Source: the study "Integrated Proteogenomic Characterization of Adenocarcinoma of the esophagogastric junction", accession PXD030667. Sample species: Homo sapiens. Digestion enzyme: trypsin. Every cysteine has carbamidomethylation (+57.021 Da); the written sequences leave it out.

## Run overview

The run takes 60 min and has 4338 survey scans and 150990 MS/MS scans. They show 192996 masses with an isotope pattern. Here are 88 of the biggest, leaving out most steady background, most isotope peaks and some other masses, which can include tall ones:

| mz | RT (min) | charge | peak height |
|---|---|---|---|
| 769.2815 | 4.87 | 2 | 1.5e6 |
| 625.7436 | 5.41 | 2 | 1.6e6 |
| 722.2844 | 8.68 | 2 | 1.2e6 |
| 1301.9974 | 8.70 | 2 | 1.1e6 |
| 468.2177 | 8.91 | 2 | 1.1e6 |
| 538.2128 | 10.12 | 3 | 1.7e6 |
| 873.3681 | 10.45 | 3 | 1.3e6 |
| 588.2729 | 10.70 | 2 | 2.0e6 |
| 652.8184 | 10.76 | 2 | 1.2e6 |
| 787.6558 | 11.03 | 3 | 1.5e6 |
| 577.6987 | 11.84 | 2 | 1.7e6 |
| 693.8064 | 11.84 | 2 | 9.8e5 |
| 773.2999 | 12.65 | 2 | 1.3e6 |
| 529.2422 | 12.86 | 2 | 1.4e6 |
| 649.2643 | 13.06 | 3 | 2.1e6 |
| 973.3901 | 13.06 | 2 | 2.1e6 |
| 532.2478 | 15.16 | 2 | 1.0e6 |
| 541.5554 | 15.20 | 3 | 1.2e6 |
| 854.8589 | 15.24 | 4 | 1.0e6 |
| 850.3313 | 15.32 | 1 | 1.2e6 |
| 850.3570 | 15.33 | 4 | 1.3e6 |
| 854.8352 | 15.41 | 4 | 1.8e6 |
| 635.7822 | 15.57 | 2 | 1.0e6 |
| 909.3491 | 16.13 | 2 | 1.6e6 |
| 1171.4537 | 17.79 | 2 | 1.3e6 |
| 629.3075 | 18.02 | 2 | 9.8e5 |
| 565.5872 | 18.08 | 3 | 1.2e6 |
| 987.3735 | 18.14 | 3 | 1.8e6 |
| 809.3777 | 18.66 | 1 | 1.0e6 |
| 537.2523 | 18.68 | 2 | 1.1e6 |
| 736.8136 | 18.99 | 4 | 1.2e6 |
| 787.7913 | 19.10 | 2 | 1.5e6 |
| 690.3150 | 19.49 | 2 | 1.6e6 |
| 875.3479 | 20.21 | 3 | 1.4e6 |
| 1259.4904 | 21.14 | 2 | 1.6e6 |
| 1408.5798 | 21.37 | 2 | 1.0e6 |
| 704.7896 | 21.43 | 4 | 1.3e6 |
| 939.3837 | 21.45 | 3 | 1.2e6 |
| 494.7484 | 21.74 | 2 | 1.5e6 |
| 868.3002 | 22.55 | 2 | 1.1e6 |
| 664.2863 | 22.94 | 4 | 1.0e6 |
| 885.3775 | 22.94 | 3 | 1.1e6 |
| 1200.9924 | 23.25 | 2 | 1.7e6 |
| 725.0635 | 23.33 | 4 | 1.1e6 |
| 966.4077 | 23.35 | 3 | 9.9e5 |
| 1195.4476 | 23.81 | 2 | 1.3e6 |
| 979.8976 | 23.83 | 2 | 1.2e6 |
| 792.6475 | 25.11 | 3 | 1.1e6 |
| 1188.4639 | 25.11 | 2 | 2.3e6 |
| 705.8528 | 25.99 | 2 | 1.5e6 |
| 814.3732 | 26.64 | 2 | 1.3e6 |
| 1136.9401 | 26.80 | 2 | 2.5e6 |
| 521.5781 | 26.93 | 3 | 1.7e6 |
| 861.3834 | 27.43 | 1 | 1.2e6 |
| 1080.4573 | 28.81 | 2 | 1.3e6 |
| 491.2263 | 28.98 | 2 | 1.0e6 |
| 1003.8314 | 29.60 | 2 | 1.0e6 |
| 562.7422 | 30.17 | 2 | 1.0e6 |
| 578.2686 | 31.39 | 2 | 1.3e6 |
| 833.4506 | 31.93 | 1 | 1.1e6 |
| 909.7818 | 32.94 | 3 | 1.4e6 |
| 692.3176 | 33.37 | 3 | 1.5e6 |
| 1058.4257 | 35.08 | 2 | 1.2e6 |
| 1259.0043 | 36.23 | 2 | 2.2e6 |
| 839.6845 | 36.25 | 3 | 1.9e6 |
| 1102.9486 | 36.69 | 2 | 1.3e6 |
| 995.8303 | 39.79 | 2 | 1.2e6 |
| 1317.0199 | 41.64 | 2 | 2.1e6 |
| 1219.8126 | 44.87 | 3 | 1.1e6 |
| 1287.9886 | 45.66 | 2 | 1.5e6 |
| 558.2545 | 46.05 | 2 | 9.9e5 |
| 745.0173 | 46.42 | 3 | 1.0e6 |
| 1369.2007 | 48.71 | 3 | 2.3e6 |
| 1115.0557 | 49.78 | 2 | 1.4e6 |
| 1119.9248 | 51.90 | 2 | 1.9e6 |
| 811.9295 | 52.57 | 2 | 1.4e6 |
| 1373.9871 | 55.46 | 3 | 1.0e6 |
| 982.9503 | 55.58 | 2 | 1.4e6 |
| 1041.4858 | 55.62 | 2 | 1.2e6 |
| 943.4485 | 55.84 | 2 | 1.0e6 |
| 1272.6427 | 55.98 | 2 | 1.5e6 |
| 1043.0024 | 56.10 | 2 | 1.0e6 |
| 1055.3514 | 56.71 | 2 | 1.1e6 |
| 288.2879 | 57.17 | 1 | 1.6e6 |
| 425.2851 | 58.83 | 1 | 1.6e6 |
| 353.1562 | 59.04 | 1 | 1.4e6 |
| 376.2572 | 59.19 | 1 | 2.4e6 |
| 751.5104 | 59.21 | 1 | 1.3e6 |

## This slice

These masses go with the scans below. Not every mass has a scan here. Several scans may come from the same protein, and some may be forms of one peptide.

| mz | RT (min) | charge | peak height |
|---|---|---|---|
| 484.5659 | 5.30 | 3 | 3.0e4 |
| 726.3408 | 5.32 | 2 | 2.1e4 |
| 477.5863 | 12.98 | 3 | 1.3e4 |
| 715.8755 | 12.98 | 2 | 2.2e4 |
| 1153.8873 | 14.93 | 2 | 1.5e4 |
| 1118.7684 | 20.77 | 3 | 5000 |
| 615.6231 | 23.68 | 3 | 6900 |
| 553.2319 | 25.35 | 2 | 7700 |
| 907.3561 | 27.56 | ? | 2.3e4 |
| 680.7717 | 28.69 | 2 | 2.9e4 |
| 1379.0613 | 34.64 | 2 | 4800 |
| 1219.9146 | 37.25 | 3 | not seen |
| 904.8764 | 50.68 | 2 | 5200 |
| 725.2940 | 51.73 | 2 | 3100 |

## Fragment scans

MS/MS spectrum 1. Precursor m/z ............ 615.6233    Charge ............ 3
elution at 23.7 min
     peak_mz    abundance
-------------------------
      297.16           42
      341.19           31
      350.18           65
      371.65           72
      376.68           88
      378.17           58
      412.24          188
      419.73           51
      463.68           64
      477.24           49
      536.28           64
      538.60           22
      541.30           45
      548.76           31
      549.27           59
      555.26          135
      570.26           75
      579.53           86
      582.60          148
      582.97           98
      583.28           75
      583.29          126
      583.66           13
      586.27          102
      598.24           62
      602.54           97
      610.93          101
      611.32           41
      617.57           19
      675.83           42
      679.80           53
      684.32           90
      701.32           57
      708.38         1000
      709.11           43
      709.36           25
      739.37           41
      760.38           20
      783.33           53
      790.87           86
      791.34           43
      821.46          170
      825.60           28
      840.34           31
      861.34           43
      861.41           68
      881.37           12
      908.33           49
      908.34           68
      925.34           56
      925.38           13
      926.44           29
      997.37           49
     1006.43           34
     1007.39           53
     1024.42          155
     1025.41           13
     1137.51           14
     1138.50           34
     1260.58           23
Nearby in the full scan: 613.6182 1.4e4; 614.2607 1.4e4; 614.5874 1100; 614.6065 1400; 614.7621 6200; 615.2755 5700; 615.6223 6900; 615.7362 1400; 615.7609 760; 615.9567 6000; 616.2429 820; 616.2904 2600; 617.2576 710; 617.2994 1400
Ion assignments:
341.19  y3 +HGK
412.24  y4 +A
611.32  y6 +AQ
708.38  y7 +P
821.46  y8 +I
925.34  b9
1024.42  b10 +V
1137.51  b11 +I
684.32  y14-H2O 2+
586.27  b6-H3PO4
908.33  b9-NH3
926.44  b10-H3PO4
1007.39  b10-NH3
582.97  p-H3PO4 3+
Ranked matches:
* M[Oxidation]SKPGS[Phospho]PGSVIPAQAHGK (prob. 70%)
* M[Oxidation]S[Phospho]KPGSPGSVIPAQAHGK (prob. 10%)
* M[Oxidation]SKPGSPGS[Phospho]VIPAQAHGK (prob. 10%)
Too few site-determining ions to place the modification firmly.

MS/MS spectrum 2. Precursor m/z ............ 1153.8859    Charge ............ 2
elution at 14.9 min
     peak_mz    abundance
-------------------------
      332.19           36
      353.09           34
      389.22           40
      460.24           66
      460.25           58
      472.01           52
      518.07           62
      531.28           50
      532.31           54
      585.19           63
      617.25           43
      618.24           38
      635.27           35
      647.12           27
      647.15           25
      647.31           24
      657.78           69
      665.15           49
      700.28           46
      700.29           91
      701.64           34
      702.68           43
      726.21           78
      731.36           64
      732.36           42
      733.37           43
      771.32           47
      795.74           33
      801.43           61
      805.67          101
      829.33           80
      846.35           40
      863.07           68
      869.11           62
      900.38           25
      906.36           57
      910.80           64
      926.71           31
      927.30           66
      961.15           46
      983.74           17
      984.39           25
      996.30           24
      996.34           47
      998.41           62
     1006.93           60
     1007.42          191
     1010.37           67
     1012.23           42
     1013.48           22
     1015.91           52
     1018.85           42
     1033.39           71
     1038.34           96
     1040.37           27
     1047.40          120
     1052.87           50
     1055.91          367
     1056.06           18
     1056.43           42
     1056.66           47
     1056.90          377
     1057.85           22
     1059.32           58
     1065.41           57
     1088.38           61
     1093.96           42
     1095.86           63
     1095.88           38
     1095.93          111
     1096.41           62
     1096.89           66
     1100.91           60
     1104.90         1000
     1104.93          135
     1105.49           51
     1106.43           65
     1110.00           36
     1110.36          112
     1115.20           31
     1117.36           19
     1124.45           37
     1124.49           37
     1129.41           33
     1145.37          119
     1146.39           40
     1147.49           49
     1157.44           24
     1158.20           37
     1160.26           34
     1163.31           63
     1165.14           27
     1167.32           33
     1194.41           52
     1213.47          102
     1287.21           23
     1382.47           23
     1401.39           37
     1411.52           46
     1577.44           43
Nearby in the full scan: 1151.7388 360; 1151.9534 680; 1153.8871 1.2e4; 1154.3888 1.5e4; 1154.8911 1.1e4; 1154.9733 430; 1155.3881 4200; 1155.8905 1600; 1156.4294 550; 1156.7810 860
Ion assignments: no ion series assigned
Ranked matches: unassigned

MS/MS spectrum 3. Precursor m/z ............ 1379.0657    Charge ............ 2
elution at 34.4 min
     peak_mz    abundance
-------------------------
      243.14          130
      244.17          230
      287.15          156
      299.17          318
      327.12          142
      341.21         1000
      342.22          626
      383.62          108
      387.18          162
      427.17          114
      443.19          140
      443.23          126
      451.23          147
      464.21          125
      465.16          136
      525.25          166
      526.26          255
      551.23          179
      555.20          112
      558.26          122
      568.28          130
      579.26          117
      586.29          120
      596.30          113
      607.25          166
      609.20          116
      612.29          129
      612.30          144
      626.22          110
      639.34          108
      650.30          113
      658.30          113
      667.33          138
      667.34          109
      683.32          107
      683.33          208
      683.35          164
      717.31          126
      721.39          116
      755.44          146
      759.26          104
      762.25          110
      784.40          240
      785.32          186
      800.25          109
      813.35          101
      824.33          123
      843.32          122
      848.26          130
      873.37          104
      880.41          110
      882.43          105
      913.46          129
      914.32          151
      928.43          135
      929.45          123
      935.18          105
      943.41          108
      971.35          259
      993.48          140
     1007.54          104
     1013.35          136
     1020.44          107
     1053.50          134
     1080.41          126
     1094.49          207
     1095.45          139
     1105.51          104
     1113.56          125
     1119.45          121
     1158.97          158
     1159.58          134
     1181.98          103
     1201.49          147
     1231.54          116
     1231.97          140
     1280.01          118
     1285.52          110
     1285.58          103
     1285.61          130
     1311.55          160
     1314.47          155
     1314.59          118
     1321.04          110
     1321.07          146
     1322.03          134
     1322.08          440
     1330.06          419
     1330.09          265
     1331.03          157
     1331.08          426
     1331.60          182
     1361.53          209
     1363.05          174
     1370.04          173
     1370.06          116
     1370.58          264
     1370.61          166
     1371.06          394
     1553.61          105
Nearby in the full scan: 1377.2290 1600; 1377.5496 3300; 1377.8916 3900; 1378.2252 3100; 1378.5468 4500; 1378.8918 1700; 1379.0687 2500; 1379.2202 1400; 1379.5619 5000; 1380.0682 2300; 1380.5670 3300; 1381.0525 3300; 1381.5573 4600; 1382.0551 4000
Ion assignments:
244.17  y2 +PK
341.21  y3 +P
784.40  y7
913.46  y8 +E
1285.58  y11 +NEE
658.30  b6
928.43  b9 +GNV
1095.45  b10 +S[Phospho]
1094.49  y20-H3PO4 2+
1201.49  y22-H3PO4 2+
914.32  b16-NH3 2+
1330.09  p-H3PO4 2+
1370.06  p-H2O 2+
1370.58  p-NH3 2+
Ranked matches:
* EKDVADGNVS[Phospho]DFDNEEEEQSVPPK (prob. 90%)

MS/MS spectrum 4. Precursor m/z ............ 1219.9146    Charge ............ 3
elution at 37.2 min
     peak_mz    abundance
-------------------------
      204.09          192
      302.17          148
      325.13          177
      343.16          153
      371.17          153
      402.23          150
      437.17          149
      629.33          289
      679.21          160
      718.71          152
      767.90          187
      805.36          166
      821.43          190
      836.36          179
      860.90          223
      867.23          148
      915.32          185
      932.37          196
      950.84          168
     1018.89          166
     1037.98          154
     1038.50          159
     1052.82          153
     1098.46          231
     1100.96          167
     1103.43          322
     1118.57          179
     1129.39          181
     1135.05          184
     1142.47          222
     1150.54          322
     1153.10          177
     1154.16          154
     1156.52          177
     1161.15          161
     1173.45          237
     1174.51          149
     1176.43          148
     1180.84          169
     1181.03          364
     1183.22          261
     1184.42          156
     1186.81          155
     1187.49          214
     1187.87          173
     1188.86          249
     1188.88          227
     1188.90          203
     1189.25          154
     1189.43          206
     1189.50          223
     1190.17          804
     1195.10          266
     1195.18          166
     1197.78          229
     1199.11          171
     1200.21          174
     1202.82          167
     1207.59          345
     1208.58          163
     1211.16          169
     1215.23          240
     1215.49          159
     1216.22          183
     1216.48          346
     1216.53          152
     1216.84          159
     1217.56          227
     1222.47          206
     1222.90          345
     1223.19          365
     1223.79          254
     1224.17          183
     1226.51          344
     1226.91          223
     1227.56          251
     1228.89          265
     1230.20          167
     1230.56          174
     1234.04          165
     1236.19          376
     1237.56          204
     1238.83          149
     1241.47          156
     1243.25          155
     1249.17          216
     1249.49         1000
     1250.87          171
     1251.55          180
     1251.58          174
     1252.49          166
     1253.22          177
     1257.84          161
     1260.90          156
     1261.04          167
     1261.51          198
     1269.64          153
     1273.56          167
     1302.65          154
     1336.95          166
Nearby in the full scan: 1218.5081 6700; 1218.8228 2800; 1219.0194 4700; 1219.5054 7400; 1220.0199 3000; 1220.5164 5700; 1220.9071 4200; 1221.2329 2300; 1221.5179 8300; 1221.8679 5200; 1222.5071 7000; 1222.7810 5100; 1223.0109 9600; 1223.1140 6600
Ion assignments: no ion series assigned
Ranked matches: unknown

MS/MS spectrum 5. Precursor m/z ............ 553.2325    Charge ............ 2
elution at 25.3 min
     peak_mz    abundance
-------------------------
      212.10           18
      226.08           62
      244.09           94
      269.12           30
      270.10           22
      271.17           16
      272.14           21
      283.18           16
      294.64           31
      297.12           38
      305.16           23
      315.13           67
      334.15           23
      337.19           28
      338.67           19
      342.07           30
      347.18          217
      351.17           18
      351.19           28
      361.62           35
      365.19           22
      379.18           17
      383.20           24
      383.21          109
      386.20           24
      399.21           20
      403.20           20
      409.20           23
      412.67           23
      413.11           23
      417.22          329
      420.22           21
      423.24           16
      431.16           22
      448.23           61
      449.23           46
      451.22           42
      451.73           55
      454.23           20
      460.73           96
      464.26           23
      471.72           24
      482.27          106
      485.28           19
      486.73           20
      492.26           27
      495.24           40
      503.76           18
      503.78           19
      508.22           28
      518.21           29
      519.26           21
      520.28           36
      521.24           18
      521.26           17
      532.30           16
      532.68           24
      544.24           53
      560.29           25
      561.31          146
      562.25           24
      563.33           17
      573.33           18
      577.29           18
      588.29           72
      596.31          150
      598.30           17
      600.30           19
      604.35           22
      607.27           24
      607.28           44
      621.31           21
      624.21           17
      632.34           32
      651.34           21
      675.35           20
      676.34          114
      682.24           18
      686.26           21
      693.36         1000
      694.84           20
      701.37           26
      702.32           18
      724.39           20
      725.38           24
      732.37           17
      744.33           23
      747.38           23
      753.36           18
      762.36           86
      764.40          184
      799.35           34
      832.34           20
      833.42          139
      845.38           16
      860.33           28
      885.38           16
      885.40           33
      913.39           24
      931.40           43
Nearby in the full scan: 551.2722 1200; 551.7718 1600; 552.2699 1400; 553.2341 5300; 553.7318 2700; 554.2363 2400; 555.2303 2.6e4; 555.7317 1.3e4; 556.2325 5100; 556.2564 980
Ion assignments:
383.21  y3 +HIN
482.27  y4 +V
596.31  y5 +N
693.36  y6 +P
347.18  y6 2+
764.40  y7 +A
931.40  y8 +S[Phospho]
342.07  b3 +SSS[Phospho]
413.11  b4 +A
624.21  b6 +PN
860.33  b8 +VH
365.19  y3-H2O
464.26  y4-H2O
676.34  y6-NH3
747.38  y7-NH3
833.42  y8-H3PO4
913.39  y8-H2O
417.22  y8-H3PO4 2+
460.73  y9-H3PO4 2+
244.09  b3-H3PO4
315.13  b4-H3PO4
762.36  b8-H3PO4
832.34  a8
544.24  p-H2O 2+
212.10  int(PN)
351.17  int(NVH)
448.23  int(PNVH)
561.31  int(PNVHI)
Ranked matches:
* SSS[Phospho]APNVHIN (prob. 98%)

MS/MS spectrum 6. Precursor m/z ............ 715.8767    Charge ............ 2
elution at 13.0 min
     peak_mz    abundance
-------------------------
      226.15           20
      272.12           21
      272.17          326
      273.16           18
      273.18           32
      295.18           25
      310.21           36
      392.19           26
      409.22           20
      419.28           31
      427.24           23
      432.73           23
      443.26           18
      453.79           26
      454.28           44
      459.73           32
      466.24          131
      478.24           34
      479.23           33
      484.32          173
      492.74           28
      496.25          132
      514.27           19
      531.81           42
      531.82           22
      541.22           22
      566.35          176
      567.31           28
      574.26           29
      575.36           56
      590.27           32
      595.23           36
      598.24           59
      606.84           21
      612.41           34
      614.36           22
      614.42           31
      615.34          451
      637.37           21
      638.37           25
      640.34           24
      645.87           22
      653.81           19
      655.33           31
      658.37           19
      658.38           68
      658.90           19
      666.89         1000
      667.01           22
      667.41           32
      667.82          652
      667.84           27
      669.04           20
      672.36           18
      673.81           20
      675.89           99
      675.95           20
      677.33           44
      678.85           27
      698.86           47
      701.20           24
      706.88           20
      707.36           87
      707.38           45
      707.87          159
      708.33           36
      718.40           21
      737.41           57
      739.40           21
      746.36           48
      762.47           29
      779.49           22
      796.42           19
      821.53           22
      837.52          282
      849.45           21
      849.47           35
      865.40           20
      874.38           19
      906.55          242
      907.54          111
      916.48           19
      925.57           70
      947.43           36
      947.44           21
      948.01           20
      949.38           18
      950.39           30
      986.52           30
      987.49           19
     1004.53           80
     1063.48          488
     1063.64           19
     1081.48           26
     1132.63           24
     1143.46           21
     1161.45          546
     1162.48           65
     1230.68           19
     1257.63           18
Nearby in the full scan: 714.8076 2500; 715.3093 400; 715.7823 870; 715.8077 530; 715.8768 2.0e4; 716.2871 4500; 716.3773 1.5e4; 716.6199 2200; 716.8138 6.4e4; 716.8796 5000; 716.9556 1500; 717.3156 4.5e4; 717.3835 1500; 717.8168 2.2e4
Ion assignments:
484.32  y4
612.41  y5 +K
837.52  y7 +PQ
1004.53  y8 +S[Phospho]
1132.63  y9 +K
615.34  y10 2+ +P
672.36  y11 2+ +N
427.24  b4
947.44  b8
906.55  y8-H3PO4
986.52  y8-H2O
987.49  y8-NH3
453.79  y8-H3PO4 2+
566.35  y10-H3PO4 2+
606.84  y10-NH3 2+
409.22  b4-H2O
496.25  b5-H3PO4
849.45  b8-H3PO4
666.89  p-H3PO4 2+
706.88  p-H2O 2+
707.36  p-NH3 2+
310.21  int(PIV)
746.36  int(PKS[Phospho]PQK)
Ranked matches:
* SNPKS[Phospho]PQKPIVR (prob. 99%)

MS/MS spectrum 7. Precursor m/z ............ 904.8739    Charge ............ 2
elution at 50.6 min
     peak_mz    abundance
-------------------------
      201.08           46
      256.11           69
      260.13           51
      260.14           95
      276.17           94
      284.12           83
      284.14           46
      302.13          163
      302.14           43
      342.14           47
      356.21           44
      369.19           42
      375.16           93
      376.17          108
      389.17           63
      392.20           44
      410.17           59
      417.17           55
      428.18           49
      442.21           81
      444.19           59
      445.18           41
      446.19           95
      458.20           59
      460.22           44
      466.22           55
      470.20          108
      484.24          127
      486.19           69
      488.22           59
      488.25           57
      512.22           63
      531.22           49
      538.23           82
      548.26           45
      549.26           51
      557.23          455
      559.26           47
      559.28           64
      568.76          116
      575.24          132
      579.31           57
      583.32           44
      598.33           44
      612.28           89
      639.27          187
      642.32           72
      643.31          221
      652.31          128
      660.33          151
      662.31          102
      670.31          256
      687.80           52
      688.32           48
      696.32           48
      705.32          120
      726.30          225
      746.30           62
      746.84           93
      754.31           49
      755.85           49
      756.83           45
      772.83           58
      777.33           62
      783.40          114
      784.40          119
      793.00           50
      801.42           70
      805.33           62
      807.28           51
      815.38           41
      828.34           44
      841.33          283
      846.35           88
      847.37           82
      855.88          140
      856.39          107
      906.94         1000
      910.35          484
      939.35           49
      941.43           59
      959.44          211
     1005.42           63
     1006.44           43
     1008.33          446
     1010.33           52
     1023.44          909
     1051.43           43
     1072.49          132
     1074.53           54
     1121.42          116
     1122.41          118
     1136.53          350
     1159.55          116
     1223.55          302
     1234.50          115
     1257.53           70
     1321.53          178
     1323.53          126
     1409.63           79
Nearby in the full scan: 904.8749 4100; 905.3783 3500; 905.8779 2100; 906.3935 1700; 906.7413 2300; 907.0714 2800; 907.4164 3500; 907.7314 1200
Ion assignments:
276.17  y2 +TR
538.23  y4 +M[Oxidation]D
639.27  y5 +T
726.30  y6 +S
841.33  y7 +D
1008.33  y8 +S[Phospho]
1121.42  y9 +L
1234.50  y10 +L
1321.53  y11 +S
754.31  y12 2+ +W
201.08  b2 +AE
302.13  b3 +T
488.22  b4 +W
575.24  b5 +S
688.32  b6 +L
801.42  b7 +L
662.31  y6-CH4SO
910.35  y8-H3PO4
1023.44  y9-H3PO4
512.22  y9-H3PO4 2+
1136.53  y10-H3PO4
568.76  y10-H3PO4 2+
1223.55  y11-H3PO4
1257.53  y11-CH4SO
612.28  y11-H3PO4 2+
1409.63  y12-H3PO4
705.32  y12-H3PO4 2+
755.85  y13-H3PO4 2+
284.12  b3-H2O
470.20  b4-H2O
557.23  b5-H2O
670.31  b6-H2O
783.40  b7-H2O
1072.49  b10-H3PO4
460.22  a4
660.33  a6
855.88  p-H3PO4 2+
488.25  int(TWSL)
1122.41  y9 iso1
Ranked matches:
* AETWSLLS[Phospho]DSTM[Oxidation]DTR (prob. 99%)

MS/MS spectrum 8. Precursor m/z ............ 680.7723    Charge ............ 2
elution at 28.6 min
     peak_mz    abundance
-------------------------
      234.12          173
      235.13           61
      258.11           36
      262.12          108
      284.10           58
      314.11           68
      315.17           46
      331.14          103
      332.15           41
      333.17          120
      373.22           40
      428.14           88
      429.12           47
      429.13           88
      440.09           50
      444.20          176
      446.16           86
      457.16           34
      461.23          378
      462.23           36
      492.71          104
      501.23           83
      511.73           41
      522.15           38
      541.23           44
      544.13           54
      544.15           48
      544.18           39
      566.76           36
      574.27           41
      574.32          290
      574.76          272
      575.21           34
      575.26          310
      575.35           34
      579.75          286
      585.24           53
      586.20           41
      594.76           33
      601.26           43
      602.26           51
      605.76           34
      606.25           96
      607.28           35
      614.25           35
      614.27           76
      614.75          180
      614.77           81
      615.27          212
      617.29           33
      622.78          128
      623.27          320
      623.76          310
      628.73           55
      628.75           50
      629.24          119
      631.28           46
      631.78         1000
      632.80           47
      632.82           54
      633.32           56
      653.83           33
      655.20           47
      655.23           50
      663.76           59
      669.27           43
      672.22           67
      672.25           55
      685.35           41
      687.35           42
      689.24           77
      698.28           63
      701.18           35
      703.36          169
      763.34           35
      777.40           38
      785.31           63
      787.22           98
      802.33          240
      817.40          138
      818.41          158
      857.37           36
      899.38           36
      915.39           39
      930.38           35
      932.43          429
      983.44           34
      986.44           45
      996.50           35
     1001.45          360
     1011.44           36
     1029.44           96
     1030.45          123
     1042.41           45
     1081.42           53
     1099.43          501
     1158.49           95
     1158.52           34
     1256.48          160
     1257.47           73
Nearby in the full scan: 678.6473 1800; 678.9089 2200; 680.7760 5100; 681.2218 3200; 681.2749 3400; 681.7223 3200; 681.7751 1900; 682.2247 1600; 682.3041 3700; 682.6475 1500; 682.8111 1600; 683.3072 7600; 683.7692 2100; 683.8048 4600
Ion assignments: no ion series assigned
Ranked matches: unassigned

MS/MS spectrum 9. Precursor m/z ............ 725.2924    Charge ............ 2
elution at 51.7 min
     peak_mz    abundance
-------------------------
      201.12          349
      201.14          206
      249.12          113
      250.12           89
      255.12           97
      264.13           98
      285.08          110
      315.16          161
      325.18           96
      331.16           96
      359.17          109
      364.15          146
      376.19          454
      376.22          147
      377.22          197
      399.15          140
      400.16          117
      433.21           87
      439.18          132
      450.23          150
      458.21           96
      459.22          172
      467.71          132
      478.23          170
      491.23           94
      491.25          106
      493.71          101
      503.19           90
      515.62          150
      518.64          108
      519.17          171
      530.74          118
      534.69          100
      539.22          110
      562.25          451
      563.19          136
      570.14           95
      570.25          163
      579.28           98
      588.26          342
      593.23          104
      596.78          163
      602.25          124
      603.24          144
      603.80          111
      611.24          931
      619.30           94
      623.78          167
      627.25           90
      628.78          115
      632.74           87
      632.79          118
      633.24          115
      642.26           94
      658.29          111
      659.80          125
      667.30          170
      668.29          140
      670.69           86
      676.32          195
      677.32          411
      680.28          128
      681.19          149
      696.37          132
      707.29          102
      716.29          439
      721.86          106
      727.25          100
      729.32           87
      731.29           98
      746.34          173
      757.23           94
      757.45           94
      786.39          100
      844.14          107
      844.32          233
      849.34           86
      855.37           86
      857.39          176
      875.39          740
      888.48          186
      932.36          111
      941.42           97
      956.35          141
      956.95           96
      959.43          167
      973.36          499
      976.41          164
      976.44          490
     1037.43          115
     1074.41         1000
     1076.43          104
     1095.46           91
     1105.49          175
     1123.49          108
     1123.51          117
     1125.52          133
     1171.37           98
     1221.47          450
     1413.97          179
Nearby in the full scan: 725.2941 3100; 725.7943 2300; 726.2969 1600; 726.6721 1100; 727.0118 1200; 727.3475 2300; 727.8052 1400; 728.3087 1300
Ion assignments:
376.22  y3 +TQK
677.32  y5 +WD
844.32  y6 +S[Phospho]
973.36  y7 +E
1074.41  y8 +T
1221.47  y9 +F
611.24  y9 2+
376.19  b3 +DLF
746.34  y6-H3PO4
875.39  y7-H3PO4
1123.51  y9-H3PO4
562.25  y9-H3PO4 2+
459.22  b4-H2O
588.26  b5-H2O
976.41  b8-H3PO4
201.12  a2
716.29  p-H2O 2+
Ranked matches:
* DLFTES[Phospho]WDTQK (prob. 98%)

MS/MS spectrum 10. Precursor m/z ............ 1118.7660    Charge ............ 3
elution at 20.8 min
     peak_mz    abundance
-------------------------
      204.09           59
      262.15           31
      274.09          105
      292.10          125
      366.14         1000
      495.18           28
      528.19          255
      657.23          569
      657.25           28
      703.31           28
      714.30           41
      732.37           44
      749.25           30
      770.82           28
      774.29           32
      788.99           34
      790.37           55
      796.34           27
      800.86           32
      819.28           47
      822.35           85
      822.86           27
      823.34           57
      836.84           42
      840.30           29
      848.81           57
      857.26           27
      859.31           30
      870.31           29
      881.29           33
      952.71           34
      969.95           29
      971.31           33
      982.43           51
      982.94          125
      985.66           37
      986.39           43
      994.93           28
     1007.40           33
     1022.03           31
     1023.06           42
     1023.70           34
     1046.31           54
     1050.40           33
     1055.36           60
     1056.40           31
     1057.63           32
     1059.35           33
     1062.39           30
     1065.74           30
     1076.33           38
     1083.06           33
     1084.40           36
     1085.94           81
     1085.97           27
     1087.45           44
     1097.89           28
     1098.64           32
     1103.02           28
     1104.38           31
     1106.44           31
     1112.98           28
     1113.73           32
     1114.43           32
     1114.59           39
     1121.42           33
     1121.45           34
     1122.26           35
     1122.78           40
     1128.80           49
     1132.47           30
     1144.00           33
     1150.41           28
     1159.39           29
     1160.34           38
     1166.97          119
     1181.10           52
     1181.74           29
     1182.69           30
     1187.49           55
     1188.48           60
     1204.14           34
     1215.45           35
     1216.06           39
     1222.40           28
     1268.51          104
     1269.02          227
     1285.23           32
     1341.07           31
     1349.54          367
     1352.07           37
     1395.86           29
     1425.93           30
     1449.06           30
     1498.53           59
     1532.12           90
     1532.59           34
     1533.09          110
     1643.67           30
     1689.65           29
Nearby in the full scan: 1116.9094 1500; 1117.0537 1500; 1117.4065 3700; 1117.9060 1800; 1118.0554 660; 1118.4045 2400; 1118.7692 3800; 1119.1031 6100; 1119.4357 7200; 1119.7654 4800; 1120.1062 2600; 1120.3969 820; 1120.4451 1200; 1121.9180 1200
Ion assignments: no ion series assigned
Ranked matches: none found

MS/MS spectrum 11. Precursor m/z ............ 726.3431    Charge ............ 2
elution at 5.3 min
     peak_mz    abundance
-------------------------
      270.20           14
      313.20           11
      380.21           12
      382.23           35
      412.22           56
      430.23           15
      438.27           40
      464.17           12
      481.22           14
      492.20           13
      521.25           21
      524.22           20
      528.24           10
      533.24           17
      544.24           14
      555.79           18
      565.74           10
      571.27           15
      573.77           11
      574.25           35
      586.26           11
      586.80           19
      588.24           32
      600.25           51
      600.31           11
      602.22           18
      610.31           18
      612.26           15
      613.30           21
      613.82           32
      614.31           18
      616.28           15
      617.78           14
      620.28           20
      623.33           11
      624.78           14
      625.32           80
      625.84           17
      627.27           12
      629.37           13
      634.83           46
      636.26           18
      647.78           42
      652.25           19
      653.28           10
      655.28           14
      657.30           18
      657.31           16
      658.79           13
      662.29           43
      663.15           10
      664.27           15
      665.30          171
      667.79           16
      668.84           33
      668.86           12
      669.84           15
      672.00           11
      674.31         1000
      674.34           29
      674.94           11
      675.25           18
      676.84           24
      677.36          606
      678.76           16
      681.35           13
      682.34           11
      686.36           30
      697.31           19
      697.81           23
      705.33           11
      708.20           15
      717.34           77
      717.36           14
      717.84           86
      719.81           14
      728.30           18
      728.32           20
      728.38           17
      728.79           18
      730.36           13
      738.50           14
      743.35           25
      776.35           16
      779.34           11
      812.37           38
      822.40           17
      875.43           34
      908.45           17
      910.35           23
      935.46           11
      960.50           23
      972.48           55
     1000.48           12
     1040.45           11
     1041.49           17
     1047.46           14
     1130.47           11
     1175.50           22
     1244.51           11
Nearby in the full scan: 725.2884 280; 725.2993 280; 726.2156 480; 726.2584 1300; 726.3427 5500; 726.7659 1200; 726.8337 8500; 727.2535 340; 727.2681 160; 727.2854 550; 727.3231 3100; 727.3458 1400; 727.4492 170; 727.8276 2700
Ion assignments:
412.22  y4
875.43  y9
972.48  y10 +P
313.20  b2 +RR
674.31  b5 +S[Phospho]PP
1040.45  b9
617.78  b11 2+ +GH
653.28  b12 2+ +A
1041.49  y11-H3PO4
521.25  y11-H3PO4 2+
382.23  b3-H3PO4
677.36  p-H3PO4 2+
717.34  p-H2O 2+
717.84  p-NH3 2+
Ranked matches:
* RRS[Phospho]PPPGPDGHAK (prob. 95%)

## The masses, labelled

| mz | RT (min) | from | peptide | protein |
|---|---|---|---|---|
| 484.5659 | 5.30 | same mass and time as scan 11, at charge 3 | RRS[Phospho]PPPGPDGHAK | WDR4 |
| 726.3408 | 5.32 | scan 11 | RRS[Phospho]PPPGPDGHAK | WDR4 |
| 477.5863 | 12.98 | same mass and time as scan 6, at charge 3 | SNPKS[Phospho]PQKPIVR | BRAF |
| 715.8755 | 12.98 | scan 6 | SNPKS[Phospho]PQKPIVR | BRAF |
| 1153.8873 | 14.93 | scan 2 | unknown | - |
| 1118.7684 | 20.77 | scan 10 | unknown | - |
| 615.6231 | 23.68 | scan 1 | M[Oxidation]SKPGS[Phospho]PGSVIPAQAHGK (site uncertain) | KMT2E |
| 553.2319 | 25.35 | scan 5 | SSS[Phospho]APNVHIN | BRAF |
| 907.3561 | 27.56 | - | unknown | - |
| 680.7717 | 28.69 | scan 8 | unknown | - |
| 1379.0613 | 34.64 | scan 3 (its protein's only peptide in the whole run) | EKDVADGNVS[Phospho]DFDNEEEEQSVPPK | TTI1 (rests on one peptide) |
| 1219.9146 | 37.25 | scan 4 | unknown | - |
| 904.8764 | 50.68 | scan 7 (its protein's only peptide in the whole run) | AETWSLLS[Phospho]DSTM[Oxidation]DTR | DYSF (or a close relative) (rests on one peptide) |
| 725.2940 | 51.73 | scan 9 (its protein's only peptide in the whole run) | DLFTES[Phospho]WDTQK | CD226 (rests on one peptide) |

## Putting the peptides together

- Scans 5 and 6: 2 peptides of Serine/threonine-protein kinase B-raf (BRAF, P15056). These scans cover residues 147-158 and 363-372 of its 766 residues.